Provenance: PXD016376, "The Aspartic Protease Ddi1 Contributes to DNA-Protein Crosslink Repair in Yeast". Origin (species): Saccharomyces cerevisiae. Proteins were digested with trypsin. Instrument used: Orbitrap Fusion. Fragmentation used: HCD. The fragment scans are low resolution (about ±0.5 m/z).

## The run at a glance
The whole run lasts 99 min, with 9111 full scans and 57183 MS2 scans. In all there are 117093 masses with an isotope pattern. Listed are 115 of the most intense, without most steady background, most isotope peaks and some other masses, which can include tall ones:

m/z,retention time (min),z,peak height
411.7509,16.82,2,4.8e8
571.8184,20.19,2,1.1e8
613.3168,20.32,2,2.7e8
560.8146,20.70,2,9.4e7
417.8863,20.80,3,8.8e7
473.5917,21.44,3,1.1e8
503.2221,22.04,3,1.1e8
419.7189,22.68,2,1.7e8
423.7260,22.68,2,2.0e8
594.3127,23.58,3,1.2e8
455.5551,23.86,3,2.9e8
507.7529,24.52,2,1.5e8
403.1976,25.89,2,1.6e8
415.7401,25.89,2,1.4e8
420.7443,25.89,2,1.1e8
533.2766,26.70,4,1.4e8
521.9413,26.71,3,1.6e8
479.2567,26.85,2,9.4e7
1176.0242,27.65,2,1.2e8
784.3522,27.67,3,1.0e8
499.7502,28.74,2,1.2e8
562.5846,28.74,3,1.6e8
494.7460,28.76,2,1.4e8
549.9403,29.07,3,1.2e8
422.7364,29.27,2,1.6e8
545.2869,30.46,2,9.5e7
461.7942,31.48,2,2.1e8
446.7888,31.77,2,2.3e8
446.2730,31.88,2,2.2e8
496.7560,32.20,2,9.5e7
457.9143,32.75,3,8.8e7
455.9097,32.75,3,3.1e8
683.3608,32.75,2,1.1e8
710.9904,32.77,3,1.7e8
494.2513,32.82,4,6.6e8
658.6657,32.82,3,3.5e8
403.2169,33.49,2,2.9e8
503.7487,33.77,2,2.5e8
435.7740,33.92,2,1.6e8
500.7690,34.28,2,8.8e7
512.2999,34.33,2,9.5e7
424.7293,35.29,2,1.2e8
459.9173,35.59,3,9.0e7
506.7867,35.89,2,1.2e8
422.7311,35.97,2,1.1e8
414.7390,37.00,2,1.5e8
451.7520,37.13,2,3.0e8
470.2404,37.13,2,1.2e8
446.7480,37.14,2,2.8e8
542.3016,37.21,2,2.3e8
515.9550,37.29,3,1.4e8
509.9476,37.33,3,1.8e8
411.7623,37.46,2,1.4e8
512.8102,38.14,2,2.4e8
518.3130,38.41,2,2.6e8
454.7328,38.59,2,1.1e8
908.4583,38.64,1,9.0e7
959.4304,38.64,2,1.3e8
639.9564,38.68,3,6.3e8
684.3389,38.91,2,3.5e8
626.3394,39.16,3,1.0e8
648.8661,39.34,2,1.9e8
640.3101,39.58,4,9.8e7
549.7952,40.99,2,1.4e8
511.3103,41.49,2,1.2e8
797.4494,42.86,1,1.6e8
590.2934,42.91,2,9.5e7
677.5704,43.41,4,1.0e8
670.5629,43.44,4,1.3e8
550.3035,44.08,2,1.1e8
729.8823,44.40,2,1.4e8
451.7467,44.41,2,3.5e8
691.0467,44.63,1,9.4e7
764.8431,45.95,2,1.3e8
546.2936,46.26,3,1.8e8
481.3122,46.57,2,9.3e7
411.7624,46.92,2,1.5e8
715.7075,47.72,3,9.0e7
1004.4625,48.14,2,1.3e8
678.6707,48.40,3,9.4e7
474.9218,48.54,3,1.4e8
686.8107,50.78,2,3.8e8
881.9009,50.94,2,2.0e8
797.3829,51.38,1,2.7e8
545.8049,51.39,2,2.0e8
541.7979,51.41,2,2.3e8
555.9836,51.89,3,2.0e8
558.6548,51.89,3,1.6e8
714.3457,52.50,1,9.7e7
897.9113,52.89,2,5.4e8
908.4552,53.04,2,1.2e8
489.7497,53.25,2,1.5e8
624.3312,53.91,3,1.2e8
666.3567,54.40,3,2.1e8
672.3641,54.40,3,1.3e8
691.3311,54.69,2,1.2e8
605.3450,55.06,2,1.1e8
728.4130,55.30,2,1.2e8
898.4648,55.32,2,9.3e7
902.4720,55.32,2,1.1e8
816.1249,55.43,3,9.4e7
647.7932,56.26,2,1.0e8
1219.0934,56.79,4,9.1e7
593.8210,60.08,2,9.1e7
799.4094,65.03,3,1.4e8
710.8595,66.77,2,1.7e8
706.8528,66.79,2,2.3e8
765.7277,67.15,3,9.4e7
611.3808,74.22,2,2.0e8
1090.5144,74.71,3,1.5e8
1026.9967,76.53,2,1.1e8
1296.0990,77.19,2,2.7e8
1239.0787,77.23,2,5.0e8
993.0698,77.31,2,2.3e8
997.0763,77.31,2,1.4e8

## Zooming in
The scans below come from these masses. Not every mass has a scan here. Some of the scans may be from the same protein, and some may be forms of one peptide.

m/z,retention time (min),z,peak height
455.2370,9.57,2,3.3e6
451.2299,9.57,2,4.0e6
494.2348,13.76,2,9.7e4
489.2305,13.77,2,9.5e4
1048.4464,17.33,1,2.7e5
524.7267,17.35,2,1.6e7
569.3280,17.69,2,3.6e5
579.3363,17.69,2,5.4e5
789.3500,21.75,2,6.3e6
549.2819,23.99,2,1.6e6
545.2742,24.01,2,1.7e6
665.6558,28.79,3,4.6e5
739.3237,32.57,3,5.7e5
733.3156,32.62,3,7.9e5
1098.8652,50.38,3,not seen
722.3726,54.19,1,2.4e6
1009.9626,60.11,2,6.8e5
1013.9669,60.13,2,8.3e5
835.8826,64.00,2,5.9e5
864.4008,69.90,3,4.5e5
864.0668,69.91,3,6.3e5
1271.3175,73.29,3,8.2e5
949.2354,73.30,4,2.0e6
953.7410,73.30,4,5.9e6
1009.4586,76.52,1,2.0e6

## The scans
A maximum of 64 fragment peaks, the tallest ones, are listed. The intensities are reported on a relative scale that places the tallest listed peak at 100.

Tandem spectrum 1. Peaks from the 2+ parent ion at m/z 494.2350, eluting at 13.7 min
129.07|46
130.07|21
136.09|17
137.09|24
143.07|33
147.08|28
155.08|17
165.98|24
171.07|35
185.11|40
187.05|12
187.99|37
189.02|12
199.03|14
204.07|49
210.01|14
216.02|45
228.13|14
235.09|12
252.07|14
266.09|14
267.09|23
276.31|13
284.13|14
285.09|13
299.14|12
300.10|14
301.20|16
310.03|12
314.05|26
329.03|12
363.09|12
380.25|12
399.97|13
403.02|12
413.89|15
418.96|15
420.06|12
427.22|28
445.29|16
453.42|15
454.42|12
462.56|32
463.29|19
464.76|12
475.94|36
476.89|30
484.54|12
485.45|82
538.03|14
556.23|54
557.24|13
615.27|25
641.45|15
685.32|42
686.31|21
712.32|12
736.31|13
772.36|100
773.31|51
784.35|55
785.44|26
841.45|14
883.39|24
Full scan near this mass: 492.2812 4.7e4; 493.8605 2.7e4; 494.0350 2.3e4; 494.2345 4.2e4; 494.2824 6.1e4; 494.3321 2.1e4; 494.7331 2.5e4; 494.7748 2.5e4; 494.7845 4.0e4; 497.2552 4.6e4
Candidate sequences:
1. NTSEELER[+10.0083], probability 99%
Annotated peaks: y1 (185.11); a2 (187.99); b2-NH3 (199.03); b2 (216.02); y2 (314.05); y3 (427.22); precursor-H2O²⁺ (485.45); y4 (556.23); y4 iso1 (557.24); y5 (685.32); y5 iso1 (686.31); y6 (772.36); y6 iso1 (773.31)

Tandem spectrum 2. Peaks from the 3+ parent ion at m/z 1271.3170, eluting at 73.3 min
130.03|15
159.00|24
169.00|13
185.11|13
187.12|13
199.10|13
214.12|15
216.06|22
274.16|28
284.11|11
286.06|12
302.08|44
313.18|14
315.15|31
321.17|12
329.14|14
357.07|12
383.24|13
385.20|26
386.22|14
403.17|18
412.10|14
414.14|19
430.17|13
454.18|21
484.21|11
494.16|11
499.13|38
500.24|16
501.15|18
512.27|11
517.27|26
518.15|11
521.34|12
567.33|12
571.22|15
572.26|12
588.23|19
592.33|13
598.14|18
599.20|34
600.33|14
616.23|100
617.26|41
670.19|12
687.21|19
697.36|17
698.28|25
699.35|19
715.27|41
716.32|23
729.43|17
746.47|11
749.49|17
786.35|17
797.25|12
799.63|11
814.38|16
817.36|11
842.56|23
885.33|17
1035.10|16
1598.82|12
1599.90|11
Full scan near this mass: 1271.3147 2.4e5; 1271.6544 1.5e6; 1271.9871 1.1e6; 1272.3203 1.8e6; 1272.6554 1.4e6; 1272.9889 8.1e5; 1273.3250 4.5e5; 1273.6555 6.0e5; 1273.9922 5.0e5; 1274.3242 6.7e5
Candidate sequences:
1. DWTNVVVAYEPVWAIGTGLAATPEDAQDIHASIR[+10.0083]K[+8.0142], probability 90%
Annotated peaks: imm(W) (159.00); a2 (274.16); b2-H2O (284.11); b2 (302.08); y2 (321.17); b3-H2O (385.20); b3 (403.17); b4-H2O (499.13); b4-H2O iso1 (500.24); b4 (517.27); b4 iso1 (518.15); y4 (521.34); a5 (588.23); y5 (592.33); b5-NH3 (599.20); b5-NH3 iso1 (600.33); b5 (616.23); b5 iso1 (617.26); b6-H2O (697.36); b6-NH3 (698.28); b6 (715.27); b6 iso1 (716.32); y6 (729.43); y13²⁺ (749.49); a7 (786.35); b7 (814.38); y7 (842.56); b8 (885.33); y20²⁺ (1035.10); y14 (1598.82); y14 iso1 (1599.90)

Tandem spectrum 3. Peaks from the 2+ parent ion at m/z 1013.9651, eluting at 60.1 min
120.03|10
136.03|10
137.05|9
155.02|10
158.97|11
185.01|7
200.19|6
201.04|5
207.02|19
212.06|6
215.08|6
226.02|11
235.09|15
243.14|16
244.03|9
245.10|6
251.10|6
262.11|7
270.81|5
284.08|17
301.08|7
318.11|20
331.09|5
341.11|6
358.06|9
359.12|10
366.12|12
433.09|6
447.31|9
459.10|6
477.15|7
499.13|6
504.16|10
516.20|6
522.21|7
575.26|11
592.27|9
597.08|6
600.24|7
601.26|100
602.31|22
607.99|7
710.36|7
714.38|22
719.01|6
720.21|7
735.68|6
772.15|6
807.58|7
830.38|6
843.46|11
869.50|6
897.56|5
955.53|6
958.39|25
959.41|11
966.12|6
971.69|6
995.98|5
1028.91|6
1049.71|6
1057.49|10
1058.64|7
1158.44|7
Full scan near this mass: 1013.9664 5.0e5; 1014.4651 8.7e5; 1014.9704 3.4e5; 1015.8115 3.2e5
Candidate sequences:
1. SFNQDYNTVDELPWYK[+8.0142], probability 99%
Annotated peaks: imm(F) (120.03); imm(Y) (136.03); y1 (155.02); imm(W) (158.97); a2 (207.02); b2 (235.09); y2-NH3 (301.08); y2 (318.11); b3-H2O (331.09); b4-H2O (459.10); b4 (477.15); y3 (504.16); b5-NH3 (575.26); b5 (592.27); y4 (601.26); y4 iso1 (602.31); y5 (714.38); y6 (843.46); y7 (958.39); y7 iso1 (959.41); y8 (1057.49); y8 iso1 (1058.64); y9 (1158.44)

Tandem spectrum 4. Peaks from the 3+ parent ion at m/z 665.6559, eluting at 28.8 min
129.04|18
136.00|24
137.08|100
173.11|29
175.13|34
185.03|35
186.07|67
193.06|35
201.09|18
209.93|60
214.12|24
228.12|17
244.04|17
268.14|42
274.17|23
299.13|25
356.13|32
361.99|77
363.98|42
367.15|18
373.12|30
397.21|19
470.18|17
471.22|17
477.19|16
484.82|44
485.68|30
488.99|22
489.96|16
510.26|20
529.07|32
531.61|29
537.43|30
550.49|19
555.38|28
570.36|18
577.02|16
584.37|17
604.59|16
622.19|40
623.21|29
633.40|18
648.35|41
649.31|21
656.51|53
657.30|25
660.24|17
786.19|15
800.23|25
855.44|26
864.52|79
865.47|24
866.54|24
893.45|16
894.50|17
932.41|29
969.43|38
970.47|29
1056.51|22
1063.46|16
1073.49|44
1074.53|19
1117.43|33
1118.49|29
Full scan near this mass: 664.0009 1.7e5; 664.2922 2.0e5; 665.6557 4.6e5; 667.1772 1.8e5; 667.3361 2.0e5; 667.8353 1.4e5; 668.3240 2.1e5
Candidate sequences:
1. MK[+8.0142]EEEMK[+8.0142]PGTAYLDGNR[+10.0083], probability 99%
Annotated peaks: imm(Y) (136.00); y1 (185.03); b2 (268.14); y2 (299.13); y3 (356.13); b3 (397.21); y4 (471.22); y9²⁺ (488.99); b8²⁺ (510.26); y10²⁺ (537.43); y5 (584.37); y16³⁺ (622.19); b6 (786.19); y14²⁺ or y7-H2O (800.23); y15²⁺ (864.52); y16²⁺ (932.41); y10 (1073.49); y10 iso1 (1074.53)

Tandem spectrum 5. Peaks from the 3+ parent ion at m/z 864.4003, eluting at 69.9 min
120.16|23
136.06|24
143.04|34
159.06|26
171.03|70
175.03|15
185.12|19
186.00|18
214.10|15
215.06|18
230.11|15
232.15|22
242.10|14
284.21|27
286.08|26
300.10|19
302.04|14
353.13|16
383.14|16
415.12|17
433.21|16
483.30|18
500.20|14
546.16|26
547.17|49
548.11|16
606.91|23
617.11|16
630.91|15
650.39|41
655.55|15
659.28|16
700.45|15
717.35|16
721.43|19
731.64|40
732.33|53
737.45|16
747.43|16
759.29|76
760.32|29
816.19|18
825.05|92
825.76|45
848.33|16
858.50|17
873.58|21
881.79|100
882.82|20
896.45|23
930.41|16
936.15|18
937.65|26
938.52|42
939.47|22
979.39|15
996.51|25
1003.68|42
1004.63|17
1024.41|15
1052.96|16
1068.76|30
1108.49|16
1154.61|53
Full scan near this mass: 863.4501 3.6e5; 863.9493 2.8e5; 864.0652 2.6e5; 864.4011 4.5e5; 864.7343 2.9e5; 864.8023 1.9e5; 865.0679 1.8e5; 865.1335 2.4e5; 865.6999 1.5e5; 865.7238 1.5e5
Candidate sequences:
1. VAIGDEMILWYSGMQHPDWEGR via the M+1 peak, probability 99%
Annotated peaks: imm(Y) (136.06); a2 (143.04); imm(W) (159.06); b2 (171.03); y1 (175.03); y2-H2O (214.10); y2-NH3 (215.06); y2 (232.15); b3 (284.21); y4 (547.17); y4 iso1 (548.11); y10²⁺ (606.91); y11²⁺ (650.39); y12²⁺ (731.64); y6 (759.29); y6 iso1 (760.32); y13²⁺ (825.05); b15²⁺ (848.33); y14²⁺ (881.79); y7 (896.45); y16²⁺ (1003.68); y8 (1024.41)

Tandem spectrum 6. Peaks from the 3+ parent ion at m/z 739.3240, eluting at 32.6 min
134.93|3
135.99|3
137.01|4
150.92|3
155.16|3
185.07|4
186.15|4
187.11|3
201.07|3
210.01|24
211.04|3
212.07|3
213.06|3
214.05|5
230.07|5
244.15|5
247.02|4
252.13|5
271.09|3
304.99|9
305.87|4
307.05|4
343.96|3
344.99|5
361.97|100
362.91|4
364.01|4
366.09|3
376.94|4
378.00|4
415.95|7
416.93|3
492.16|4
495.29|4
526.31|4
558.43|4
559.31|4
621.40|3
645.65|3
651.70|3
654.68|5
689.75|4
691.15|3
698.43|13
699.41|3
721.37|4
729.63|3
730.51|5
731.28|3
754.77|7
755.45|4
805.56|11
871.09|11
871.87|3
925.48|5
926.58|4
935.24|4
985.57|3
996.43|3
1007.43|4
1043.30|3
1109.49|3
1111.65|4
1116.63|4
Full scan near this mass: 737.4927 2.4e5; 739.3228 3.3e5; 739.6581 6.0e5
Candidate sequences:
1. MDTQMTLSGDEGEAEEGGGR[+10.0083]K[+8.0142], probability 99%
Annotated peaks: y1 (155.16); b2 (247.02); y5 (492.16); y6 (621.40); y14²⁺ or b13²⁺ (698.43); y16²⁺ (805.56); y17²⁺ (871.09); y19²⁺ (985.57); y10 (1007.43)

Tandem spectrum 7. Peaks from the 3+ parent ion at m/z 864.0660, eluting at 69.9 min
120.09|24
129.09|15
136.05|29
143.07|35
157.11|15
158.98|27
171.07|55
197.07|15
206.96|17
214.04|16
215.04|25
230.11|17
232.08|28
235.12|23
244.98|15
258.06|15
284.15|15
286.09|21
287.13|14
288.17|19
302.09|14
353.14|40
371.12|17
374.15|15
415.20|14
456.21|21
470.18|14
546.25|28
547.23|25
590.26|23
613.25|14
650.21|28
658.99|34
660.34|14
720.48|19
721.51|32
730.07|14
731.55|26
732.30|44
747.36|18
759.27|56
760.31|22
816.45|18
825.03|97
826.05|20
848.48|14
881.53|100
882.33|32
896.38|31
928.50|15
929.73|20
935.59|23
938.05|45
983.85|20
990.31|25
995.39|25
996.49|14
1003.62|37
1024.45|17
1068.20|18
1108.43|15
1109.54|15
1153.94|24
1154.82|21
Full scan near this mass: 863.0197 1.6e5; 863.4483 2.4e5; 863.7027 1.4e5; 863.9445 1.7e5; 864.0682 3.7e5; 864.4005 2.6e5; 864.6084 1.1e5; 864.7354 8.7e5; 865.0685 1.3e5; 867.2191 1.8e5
Candidate sequences:
1. VAIGDEMILWYSGMQHPDWEGR, probability 99%
Annotated peaks: imm(Y) (136.05); a2 (143.07); y1-H2O (157.11); imm(W) (158.98); b2 (171.07); y2-H2O (214.04); y2-NH3 (215.04); y2 (232.08); b3 (284.15); b5 (456.21); y4 (547.23); y11²⁺ (650.21); y12²⁺ (732.30); y6 (759.27); y6 iso1 (760.31); y13²⁺ (825.03); y14²⁺ (881.53); y7 (896.38); y15²⁺ (938.05); y16²⁺ (1003.62); y8 (1024.45); y17²⁺ (1068.20); y19²⁺ (1153.94)

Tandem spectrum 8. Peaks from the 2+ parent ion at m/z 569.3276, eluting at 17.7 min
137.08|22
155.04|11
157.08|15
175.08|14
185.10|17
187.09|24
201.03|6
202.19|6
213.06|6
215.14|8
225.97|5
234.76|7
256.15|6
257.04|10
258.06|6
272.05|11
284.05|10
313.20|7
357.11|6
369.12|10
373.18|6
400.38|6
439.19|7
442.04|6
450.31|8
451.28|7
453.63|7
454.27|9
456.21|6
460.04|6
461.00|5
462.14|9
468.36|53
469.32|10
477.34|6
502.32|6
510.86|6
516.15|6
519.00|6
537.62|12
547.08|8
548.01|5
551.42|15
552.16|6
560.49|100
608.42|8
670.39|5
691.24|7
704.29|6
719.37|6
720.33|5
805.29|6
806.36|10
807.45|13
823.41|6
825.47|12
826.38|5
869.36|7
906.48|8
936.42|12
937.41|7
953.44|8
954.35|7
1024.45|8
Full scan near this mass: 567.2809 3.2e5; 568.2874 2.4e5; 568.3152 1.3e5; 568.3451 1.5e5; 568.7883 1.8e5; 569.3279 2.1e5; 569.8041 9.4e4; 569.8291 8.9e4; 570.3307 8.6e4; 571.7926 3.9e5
Candidate sequences:
1. TIGIAVDHRR, probability 99%
Annotated peaks: y1-H2O (157.08); y1 (175.08); a2 (187.09); b2 (215.14); b3 (272.05); y2-H2O (313.20); y3-H2O (450.31); b5 (456.21); y3 (468.36); y3 iso1 (469.32); y9²⁺ (519.00); precursor-H2O²⁺ (560.49); b7 (670.39); b8 (807.45); y8-NH3 (906.48)

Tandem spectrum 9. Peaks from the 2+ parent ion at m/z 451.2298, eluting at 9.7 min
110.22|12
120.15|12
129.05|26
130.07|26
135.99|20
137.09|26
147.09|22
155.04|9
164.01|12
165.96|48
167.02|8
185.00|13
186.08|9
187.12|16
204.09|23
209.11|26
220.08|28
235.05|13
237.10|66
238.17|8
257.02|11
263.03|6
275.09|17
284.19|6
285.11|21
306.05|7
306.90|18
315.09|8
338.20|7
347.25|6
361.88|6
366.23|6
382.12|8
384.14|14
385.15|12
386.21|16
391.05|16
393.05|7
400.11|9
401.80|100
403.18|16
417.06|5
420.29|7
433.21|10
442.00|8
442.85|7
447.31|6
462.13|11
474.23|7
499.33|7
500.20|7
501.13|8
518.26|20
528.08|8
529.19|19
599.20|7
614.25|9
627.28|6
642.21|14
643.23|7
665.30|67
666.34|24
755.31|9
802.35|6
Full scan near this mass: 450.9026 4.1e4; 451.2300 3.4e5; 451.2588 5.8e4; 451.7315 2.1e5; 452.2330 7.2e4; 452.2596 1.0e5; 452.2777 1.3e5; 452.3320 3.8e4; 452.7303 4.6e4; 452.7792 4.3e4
Candidate sequences:
1. VHFDQAGK, probability 99%
Annotated peaks: imm(F) (120.15); y1-H2O (129.05); y1 (147.09); y2-NH3 (187.12); y2 (204.09); a2 (209.11); b2 (237.10); y3 (275.09); b3-H2O (366.23); b3 (384.14); y4-NH3 (386.21); y7²⁺ (401.80); y4 (403.18); b4 (499.33); y5-H2O (500.20); y5-NH3 (501.13); y5 (518.26); b5 (627.28); y6 (665.30); y6 iso1 (666.34); b7 (755.31); y7 (802.35)

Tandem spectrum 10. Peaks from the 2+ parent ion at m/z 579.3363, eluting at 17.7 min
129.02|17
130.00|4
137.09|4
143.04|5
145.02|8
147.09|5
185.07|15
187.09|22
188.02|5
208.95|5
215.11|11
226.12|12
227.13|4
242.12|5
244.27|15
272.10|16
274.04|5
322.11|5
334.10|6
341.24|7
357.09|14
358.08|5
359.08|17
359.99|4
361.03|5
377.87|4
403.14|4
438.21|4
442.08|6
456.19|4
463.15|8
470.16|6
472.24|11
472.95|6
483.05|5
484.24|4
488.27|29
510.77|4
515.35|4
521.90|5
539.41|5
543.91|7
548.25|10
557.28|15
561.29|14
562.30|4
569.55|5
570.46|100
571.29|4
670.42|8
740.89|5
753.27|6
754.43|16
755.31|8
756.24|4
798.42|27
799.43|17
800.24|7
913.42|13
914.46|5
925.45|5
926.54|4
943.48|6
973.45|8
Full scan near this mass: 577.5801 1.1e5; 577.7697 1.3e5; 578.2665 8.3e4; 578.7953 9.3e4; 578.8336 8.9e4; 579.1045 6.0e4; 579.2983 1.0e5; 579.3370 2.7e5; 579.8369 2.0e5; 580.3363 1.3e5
Relative to scan 8, this peptide measures about 20.02 Da heavier. The peaks in common include scan 8's b2, b3, b5 and b7. Moved by the same mass: that scan's y3 to 488.27.
Candidate sequences:
1. TIGIAVDHR[+10.0083]R[+10.0083], probability 98%
Annotated peaks: y1 (185.07); a2 (187.09); b2 (215.11); a3 (244.27); b3 (272.10); y2-NH3 (334.10); b5-H2O (438.21); b5 (456.19); y3-H2O (470.16); y8²⁺ (472.24); y3 (488.27); precursor-H2O²⁺ (570.46); b7 (670.42); y8-H2O (925.45); y8 (943.48); b9 (973.45)

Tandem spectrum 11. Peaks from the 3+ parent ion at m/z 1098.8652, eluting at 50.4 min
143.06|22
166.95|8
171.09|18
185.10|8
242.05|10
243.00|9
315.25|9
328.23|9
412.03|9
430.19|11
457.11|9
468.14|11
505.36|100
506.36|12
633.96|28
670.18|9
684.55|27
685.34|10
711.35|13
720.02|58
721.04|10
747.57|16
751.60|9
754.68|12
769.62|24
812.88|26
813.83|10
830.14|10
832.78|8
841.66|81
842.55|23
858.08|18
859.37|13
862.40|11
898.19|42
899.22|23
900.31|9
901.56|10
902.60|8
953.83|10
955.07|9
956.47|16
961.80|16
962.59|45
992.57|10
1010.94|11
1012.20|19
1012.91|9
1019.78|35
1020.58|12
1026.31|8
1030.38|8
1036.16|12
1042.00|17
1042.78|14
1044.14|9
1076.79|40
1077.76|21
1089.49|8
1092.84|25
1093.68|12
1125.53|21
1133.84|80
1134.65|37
Candidate sequences:
1. GLAGGEDEEGLNNDQIGSVATSGIPARPAGGMPR via the M+1 peak, probability 95%
Annotated peaks: a2 (143.06); b2 (171.09); b3 (242.05); y10²⁺ (505.36); y13²⁺ (633.96); y14²⁺ (684.55); b8-H2O (711.35); y15²⁺ (720.02); y16²⁺ (769.62); y17²⁺ or y25³⁺ (812.88); y18²⁺ or y8 (841.66); y19²⁺ (898.19); y10-NH3 (992.57); y21²⁺ (1019.78); y32³⁺ (1042.00); y22²⁺ (1076.79); precursor-H2O³⁺ (1092.84); y23²⁺ (1133.84)

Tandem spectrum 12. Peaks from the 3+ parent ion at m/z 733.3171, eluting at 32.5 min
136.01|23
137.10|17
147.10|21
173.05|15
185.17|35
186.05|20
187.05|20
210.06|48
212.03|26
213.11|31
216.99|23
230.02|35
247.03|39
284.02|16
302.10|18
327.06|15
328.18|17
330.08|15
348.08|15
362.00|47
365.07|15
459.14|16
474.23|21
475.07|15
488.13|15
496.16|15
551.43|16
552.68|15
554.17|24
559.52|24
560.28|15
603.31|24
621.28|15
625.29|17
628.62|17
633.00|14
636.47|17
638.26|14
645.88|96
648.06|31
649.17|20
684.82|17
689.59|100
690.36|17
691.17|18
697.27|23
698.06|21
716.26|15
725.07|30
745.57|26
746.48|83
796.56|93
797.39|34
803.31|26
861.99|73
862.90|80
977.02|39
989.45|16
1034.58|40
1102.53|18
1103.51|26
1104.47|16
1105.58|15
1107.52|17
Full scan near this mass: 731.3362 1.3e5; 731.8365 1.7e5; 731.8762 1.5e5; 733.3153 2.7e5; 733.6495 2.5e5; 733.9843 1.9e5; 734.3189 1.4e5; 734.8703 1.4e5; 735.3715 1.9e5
Against scan 6, the neutral mass is about 18.02 Da lighter. Shared peaks include that scan's b2. Shifted by that mass, divided by the ion's charge: that scan's y5 to 474.23, y6 to 603.31, y10 to 989.45, y16²⁺ to 796.56, y17²⁺ to 861.99.
Candidate sequences:
1. MDTQMTLSGDEGEAEEGGGRK, probability 99%
Annotated peaks: y1 (147.10); b2 (247.03); y6²⁺ (302.10); b3-H2O (330.08); b3 (348.08); b4-NH3 (459.14); y5 (474.23); y6 (603.31); y13²⁺ (645.88); b6-NH3 (691.17); b14-H2O²⁺ (725.07); y16²⁺ (796.56); y8 or b7-H2O (803.31); y17²⁺ (861.99); b16²⁺ (862.90); y10 (989.45)

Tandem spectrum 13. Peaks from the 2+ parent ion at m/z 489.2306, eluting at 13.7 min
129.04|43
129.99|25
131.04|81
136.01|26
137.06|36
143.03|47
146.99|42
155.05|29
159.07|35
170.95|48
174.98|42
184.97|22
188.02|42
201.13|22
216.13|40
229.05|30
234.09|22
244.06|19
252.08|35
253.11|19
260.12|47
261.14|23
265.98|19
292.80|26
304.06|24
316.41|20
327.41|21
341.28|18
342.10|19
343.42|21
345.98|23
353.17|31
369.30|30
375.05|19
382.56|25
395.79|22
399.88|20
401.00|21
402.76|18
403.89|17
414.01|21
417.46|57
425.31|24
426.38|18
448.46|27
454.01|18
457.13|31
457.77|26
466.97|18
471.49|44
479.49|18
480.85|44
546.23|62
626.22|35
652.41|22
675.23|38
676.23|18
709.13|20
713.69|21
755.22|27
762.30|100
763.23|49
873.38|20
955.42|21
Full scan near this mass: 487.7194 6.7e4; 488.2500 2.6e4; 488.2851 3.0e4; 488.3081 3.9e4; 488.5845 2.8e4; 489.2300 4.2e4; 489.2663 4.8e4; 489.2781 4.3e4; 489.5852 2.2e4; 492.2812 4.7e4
Against scan 1, this peptide measures about 10.01 Da lighter. Recurring here: that scan's b2. Shifted by that mass: that scan's y1 to 174.98, y2 to 304.06, y4 to 546.23, y5 to 675.23, y6 to 762.30.
Candidate sequences:
1. NTSEELER, probability 99%
Annotated peaks: y1 (174.98); a2 (188.02); b2 (216.13); y2 (304.06); b4-H2O (414.01); y4 (546.23); y5 (675.23); y5 iso1 (676.23); y6 (762.30); y6 iso1 (763.23)

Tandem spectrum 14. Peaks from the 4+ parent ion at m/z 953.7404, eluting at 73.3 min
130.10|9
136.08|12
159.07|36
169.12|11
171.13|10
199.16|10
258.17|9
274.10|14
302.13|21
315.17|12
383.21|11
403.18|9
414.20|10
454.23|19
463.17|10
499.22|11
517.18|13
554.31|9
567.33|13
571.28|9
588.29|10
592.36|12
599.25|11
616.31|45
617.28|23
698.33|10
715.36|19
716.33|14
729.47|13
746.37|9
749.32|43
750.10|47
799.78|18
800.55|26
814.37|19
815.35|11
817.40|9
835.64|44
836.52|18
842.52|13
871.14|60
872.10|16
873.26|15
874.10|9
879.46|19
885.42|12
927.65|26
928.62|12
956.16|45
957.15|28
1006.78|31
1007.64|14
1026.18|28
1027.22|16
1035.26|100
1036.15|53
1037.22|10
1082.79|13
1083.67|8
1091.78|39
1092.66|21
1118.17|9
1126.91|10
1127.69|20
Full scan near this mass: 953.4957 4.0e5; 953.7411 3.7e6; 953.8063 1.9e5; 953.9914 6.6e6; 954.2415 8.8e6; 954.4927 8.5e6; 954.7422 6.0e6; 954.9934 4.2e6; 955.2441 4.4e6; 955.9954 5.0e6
Same neutral mass as scan 2, at another charge and at about the same time. The peaks in common include that scan's b6, b7, b8, y5, y6, y7, y13²⁺ and y20²⁺.
Candidate sequences:
1. DWTNVVVAYEPVWAIGTGLAATPEDAQDIHASIR[+10.0083]K[+8.0142], probability 99%
Annotated peaks: imm(Y) (136.08); imm(W) (159.07); a2 (274.10); b2 (302.13); b3 (403.18); b4-H2O (499.22); b4 (517.18); a5 (588.29); y5 (592.36); b5-NH3 (599.25); b5 (616.31); b5 iso1 (617.28); b6-NH3 (698.33); b6 (715.36); y6 (729.47); y13²⁺ (749.32); b7 (814.37); b7 iso1 (815.35); y15²⁺ (835.64); y7 (842.52); y16²⁺ (871.14); y25³⁺ (879.46); b8 (885.42); y17²⁺ (927.65); y18²⁺ (956.16); y19²⁺ (1006.78); y20-H2O²⁺ (1026.18); y20²⁺ (1035.26); y21²⁺ (1091.78)

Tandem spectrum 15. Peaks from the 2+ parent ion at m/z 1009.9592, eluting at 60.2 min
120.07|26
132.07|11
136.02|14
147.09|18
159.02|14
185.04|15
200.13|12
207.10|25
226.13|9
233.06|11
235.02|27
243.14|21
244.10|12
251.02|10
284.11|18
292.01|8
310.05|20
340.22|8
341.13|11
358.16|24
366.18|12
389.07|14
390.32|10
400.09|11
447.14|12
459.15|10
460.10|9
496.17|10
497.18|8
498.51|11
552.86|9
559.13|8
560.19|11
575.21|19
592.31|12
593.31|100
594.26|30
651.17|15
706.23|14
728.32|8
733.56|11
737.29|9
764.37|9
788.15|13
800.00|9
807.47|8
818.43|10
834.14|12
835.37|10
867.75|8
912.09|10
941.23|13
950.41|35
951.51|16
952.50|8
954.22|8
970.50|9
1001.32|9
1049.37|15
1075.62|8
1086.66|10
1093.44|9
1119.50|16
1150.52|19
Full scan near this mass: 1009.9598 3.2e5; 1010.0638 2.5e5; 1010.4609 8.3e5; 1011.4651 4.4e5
Compared with scan 3, the neutral mass is about 8.01 Da lighter. The peaks in common include that scan's b2 and b5. Shifted by that mass: scan 3's y1 to 147.09, y2 to 310.05, y3 to 496.17, y4 to 593.31, y5 to 706.23.
Candidate sequences:
1. SFNQDYNTVDELPWYK, probability 99%
Annotated peaks: imm(F) (120.07); imm(Y) (136.02); y1 (147.09); imm(W) (159.02); a2 (207.10); b2 (235.02); y2-H2O (292.01); y2 (310.05); b4-H2O (459.15); y3 (496.17); b5-NH3 or y4-H2O (575.21); b5 (592.31); y4 (593.31); y4 iso1 (594.26); y5 (706.23); b6-H2O (737.29); y6-NH3 (818.43); y7 (950.41); y7 iso1 (951.51); b8 (970.50); y8 (1049.37); y9 (1150.52)

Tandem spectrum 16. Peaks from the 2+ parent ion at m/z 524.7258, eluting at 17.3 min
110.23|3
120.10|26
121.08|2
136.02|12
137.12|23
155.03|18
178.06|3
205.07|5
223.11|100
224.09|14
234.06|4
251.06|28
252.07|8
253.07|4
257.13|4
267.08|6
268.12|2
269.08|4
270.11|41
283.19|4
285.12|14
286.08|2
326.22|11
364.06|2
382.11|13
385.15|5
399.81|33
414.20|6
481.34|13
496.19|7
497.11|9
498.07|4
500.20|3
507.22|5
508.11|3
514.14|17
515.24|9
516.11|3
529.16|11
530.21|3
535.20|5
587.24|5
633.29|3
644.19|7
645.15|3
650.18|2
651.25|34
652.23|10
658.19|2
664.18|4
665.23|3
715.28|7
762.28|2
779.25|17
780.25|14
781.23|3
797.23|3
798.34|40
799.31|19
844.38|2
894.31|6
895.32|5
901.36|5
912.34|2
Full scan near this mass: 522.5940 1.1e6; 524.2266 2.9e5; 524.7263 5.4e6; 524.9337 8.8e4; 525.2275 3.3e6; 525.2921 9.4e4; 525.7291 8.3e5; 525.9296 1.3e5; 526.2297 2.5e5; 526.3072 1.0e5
Candidate sequences:
1. SYFHEDDK[+8.0142], probability 99%
Annotated peaks: imm(F) (120.10); imm(Y) (136.02); y1-H2O (137.12); y1 (155.03); a2 (223.11); b2 (251.06); y2 (270.11); y5²⁺ (326.22); y3 (385.15); y6²⁺ (399.81); y7²⁺ (481.34); y4-H2O (496.19); y4-NH3 (497.11); a4 (507.22); y4 (514.14); b4 (535.20); y5-H2O (633.29); y5 (651.25); y5 iso1 (652.23); b5 (664.18); b5 iso1 (665.23); b6 (779.25); y6 (798.34); y6 iso1 (799.31); b7 (894.31)

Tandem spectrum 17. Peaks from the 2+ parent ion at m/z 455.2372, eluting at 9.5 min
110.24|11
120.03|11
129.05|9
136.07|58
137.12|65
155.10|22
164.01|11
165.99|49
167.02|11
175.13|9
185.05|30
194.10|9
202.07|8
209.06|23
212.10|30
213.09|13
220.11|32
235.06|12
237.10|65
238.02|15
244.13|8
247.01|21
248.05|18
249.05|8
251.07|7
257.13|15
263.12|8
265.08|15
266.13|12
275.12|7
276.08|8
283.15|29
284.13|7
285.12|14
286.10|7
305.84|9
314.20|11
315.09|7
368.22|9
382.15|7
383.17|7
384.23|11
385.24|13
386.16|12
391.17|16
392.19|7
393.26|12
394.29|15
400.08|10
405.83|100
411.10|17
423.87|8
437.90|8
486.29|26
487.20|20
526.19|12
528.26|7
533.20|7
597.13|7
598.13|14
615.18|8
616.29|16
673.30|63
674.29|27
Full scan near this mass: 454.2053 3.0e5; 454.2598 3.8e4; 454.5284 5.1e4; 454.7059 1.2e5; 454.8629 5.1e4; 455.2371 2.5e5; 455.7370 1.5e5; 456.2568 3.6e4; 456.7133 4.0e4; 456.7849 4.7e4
Against scan 9, this peptide measures about 8.01 Da heavier. Shared peaks include scan 9's b2 and b3. Moved by the same mass: that scan's y1 to 155.10, y2 to 212.10, y3 to 283.15, y4 to 411.10, y5 to 526.19.
Candidate sequences:
1. VHFDQAGK[+8.0142], probability 99%
Annotated peaks: imm(F) (120.03); y1-H2O (137.12); y1 (155.10); y2-H2O (194.10); a2 (209.06); y2 (212.10); b2 (237.10); y3 (283.15); b3 (384.23); y7²⁺ (405.83); y4 (411.10); y5 (526.19); y6 (673.30); y6 iso1 (674.29)

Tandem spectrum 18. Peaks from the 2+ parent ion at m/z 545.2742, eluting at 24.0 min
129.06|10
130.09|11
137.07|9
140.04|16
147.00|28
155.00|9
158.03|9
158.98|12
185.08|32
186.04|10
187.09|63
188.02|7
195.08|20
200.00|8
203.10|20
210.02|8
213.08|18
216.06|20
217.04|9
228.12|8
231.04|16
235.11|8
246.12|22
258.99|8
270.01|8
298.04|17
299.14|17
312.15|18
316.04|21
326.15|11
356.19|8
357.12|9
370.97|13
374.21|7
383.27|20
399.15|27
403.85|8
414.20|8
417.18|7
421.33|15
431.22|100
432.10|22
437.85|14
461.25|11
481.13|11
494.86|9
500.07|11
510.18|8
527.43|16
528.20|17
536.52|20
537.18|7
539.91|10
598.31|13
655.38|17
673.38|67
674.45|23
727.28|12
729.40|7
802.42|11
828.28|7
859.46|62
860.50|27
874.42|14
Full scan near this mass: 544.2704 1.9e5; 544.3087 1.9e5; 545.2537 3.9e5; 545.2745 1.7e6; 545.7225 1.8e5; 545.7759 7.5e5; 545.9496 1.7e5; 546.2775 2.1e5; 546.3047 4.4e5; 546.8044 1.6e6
Candidate sequences:
1. ETGEELGQVK, probability 99%
Annotated peaks: y1-H2O (129.06); y1-NH3 (130.09); y1 (147.00); a2 (203.10); b2-H2O (213.08); y2-H2O (228.12); b2 (231.04); y2 (246.12); b3-H2O (270.01); y3-H2O (356.19); y3 (374.21); b4-H2O (399.15); y4-NH3 (414.20); b4 (417.18); y4 (431.22); y4 iso1 (432.10); b5-H2O (528.20); precursor-H2O²⁺ (536.52); precursor-NH3²⁺ (537.18); y6-H2O (655.38); y6 (673.38); y6 iso1 (674.45); y7 (802.42); y8 (859.46); y8 iso1 (860.50)

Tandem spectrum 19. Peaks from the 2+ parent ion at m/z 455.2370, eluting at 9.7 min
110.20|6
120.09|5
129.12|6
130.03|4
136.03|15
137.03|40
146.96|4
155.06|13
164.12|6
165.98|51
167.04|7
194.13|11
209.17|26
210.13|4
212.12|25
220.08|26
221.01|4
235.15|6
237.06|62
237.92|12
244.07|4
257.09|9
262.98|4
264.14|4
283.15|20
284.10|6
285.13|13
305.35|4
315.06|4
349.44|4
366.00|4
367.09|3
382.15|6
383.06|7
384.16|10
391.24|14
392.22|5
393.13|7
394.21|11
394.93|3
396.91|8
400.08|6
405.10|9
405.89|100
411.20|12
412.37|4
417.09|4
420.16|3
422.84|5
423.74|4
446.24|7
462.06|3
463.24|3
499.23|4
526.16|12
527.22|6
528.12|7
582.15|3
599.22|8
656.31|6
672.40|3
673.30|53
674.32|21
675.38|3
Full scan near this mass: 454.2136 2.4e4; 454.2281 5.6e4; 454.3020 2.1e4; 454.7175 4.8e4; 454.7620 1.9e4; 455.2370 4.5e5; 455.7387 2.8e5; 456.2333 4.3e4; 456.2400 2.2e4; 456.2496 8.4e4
The same precursor as scan 17 and at about the same time. Shared peaks include scan 17's b3, y1, y2, y3, y4, y5, y6 and y7²⁺.
Candidate sequences:
1. VHFDQAGK[+8.0142], probability 99%
Annotated peaks: imm(F) (120.09); y1-H2O (137.03); y1 (155.06); y2-H2O (194.13); a2 (209.17); y2 (212.12); b2-NH3 (220.08); b2 (237.06); y3 (283.15); b3 (384.16); y4-NH3 (394.21); y7²⁺ (405.89); y4 (411.20); y4 iso1 (412.37); b4 (499.23); y5 (526.16); a5 (599.22); y6-NH3 (656.31); y6 (673.30); y6 iso1 (674.32)

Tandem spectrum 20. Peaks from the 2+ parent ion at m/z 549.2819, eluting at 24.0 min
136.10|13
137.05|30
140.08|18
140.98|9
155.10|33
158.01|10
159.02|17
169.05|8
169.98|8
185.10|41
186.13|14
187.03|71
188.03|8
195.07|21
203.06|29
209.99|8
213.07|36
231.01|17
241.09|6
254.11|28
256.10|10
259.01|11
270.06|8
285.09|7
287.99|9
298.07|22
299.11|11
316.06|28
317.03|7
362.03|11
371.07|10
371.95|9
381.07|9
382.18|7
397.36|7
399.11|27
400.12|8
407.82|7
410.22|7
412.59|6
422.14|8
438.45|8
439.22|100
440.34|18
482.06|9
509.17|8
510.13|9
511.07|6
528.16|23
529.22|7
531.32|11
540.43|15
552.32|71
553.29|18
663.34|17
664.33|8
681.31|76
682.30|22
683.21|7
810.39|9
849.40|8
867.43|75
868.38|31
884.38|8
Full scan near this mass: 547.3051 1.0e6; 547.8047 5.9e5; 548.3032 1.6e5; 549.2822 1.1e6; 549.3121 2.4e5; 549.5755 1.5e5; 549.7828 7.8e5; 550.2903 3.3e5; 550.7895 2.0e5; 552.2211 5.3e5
Against scan 18, this peptide measures about 8.02 Da heavier. The peaks in common include scan 18's b2. Moved by the same mass: that scan's y1 to 155.10, y2 to 254.11, y3 to 382.18, y4 to 439.22, y6 to 681.31.
Candidate sequences:
1. ETGEELGQVK[+8.0142], probability 99%
Annotated peaks: y1-H2O (137.05); y1 (155.10); a2 (203.06); b2-H2O (213.07); b2 (231.01); y2 (254.11); b3-H2O (270.06); b3 (287.99); y3 (382.18); b4-H2O (399.11); y4 (439.22); y4 iso1 (440.34); b5-H2O (528.16); b5-H2O iso1 (529.22); precursor-H2O²⁺ (540.43); y5 (552.32); y5 iso1 (553.29); y6-H2O (663.34); y6 (681.31); y6 iso1 (682.30); y7 (810.39); y8-H2O (849.40); y8 (867.43); y8 iso1 (868.38)

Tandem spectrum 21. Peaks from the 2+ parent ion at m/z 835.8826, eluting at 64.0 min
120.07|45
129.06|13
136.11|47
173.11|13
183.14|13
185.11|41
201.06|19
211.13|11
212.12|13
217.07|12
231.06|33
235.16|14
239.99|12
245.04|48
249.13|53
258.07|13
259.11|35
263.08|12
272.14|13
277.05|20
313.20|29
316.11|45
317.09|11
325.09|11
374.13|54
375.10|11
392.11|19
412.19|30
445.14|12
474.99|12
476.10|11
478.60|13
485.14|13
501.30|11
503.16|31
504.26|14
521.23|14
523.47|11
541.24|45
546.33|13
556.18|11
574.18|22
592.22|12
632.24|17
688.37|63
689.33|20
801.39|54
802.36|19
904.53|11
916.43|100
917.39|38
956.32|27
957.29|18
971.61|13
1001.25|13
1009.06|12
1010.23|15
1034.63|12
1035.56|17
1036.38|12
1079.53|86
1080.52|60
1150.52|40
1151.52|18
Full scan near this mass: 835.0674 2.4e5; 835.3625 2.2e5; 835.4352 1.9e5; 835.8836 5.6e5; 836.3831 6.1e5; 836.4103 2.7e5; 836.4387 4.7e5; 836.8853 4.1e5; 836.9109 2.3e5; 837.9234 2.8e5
Candidate sequences:
1. EFDEAYDLFEVQR[+10.0083], probability 99%
Annotated peaks: imm(F) (120.07); imm(Y) (136.11); y1 (185.11); a2 (249.13); b2-H2O (259.11); b2 (277.05); y2 (313.20); b3-H2O (374.13); b3-H2O iso1 (375.10); b3 (392.11); y3 (412.19); b4-H2O (503.16); b4-H2O iso1 (504.26); b4 (521.23); y4 (541.24); b5-H2O (574.18); b5 (592.22); y5 (688.37); y5 iso1 (689.33); y6 (801.39); y6 iso1 (802.36); y7 (916.43); y7 iso1 (917.39); y8 (1079.53); y8 iso1 (1080.52); y9 (1150.52); y9 iso1 (1151.52)

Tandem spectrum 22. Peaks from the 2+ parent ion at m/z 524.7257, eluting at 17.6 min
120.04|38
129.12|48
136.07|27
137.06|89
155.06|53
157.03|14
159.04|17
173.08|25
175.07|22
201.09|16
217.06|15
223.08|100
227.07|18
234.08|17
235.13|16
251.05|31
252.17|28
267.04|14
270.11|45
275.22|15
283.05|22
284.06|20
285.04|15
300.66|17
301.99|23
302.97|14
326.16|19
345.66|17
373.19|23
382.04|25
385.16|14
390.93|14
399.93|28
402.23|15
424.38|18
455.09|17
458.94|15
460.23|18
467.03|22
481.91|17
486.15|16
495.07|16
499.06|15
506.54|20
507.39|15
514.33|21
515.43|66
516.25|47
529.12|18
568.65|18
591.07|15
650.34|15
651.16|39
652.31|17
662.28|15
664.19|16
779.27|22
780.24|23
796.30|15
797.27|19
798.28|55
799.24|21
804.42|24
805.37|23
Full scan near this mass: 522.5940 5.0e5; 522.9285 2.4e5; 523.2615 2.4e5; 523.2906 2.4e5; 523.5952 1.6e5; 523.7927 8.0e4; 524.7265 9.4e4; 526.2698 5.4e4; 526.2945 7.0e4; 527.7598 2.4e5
Same precursor as scan 16 and at about the same time. The peaks in common include that scan's b5, b6, y1, y2, y3, y5, y5²⁺ and y6.
Candidate sequences:
1. SYFHEDDK[+8.0142], probability 99%
Annotated peaks: imm(F) (120.04); imm(Y) (136.07); y1-H2O (137.06); y1 (155.06); a2 (223.08); b2 (251.05); y2 (270.11); y5²⁺ (326.16); y3 (385.16); precursor-H2O²⁺ (515.43); y5 (651.16); y5 iso1 (652.31); b5 (664.19); b6 (779.27); y6-H2O (780.24); y6 (798.28); y6 iso1 (799.24)

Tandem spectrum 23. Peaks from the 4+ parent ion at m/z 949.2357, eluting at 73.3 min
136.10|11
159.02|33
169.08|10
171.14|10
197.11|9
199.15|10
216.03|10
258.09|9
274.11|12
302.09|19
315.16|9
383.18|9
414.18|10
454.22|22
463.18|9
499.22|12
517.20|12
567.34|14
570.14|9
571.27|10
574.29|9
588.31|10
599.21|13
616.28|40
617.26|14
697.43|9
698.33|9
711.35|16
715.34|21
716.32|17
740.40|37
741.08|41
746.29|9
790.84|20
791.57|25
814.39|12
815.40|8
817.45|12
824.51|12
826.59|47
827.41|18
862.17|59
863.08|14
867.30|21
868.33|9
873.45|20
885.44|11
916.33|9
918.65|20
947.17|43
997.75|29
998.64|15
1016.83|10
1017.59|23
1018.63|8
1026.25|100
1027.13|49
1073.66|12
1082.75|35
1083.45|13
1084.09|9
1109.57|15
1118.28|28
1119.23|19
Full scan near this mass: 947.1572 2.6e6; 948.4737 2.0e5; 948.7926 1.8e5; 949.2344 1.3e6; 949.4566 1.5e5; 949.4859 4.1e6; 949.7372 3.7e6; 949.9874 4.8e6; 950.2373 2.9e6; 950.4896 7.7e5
Compared with scan 2, the neutral mass is about 18.02 Da lighter. The peaks in common include that scan's b2, b4, b5, b6, b7 and b8. Moved by the same mass, divided by the ion's charge: scan 2's y5 to 574.29, y6 to 711.35, y7 to 824.51, y13²⁺ to 740.40, y20²⁺ to 1026.25.
Candidate sequences:
1. DWTNVVVAYEPVWAIGTGLAATPEDAQDIHASIRK, probability 99%
Annotated peaks: imm(Y) (136.10); imm(W) (159.02); a2 (274.11); b2 (302.09); b4-H2O (499.22); b4 (517.20); y5 (574.29); b5-NH3 (599.21); b5 (616.28); b5 iso1 (617.26); b6-NH3 (698.33); y6 (711.35); b6 (715.34); y13²⁺ (740.40); b7 (814.39); b7 iso1 (815.40); y7 (824.51); y15²⁺ (826.59); y16²⁺ (862.17); y25³⁺ (873.45); b8 (885.44); y26³⁺ (916.33); y17²⁺ (918.65); y18²⁺ (947.17); y19²⁺ (997.75); y20²⁺ (1026.25); y21²⁺ (1082.75); y22²⁺ (1118.28)

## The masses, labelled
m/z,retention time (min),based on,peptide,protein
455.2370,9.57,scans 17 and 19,VHFDQAGK[+8.0142],RPL13B (or a close relative)
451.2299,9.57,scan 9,VHFDQAGK,RPL13B (or a close relative)
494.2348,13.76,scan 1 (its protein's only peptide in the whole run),NTSEELER[+10.0083],ERG29 (rests on one peptide)
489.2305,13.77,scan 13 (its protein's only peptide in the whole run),NTSEELER,ERG29 (rests on one peptide)
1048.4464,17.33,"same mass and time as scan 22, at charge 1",SYFHEDDK[+8.0142],TPI1
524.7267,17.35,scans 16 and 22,SYFHEDDK[+8.0142],TPI1
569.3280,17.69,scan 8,TIGIAVDHRR,RPL13B (or a close relative)
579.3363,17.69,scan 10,TIGIAVDHR[+10.0083]R[+10.0083],RPL13B (or a close relative)
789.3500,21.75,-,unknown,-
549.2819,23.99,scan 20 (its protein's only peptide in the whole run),ETGEELGQVK[+8.0142],ATG42 (rests on one peptide)
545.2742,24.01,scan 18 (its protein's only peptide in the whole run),ETGEELGQVK,ATG42 (rests on one peptide)
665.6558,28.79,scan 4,MK[+8.0142]EEEMK[+8.0142]PGTAYLDGNR[+10.0083],NHA1
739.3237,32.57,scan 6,MDTQMTLSGDEGEAEEGGGR[+10.0083]K[+8.0142],NHA1
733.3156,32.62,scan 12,MDTQMTLSGDEGEAEEGGGRK,NHA1
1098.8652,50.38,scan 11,GLAGGEDEEGLNNDQIGSVATSGIPARPAGGMPR via the M+1 peak,NHA1
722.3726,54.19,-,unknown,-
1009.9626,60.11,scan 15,SFNQDYNTVDELPWYK,SFK1
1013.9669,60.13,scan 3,SFNQDYNTVDELPWYK[+8.0142],SFK1
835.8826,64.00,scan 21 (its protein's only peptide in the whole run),EFDEAYDLFEVQR[+10.0083],COX6 (rests on one peptide)
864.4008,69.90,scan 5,VAIGDEMILWYSGMQHPDWEGR via the M+1 peak,NAM7
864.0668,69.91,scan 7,VAIGDEMILWYSGMQHPDWEGR,NAM7
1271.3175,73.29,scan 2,DWTNVVVAYEPVWAIGTGLAATPEDAQDIHASIR[+10.0083]K[+8.0142],TPI1
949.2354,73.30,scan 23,DWTNVVVAYEPVWAIGTGLAATPEDAQDIHASIRK,TPI1
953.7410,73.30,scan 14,DWTNVVVAYEPVWAIGTGLAATPEDAQDIHASIR[+10.0083]K[+8.0142],TPI1
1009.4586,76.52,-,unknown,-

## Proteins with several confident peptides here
- Scans 2, 14, 16, 22 and 23: 2 peptides of Triosephosphate isomerase (TPI1, P00942). These scans cover residues 100-107 and 156-190 of its 248 residues.
- Scans 4, 6, 11 and 12: 3 peptides of Na(+)/H(+) antiporter (NHA1, Q99271). These scans cover residues 485-539 and 692-708 of its 985 residues.
- Scans 8, 9, 10, 17 and 19: 2 peptides of Large ribosomal subunit protein eL13B (RPL13B, P40212). These scans cover residues 24-31 and 92-101 of its 199 residues. Each could also come from a close relative.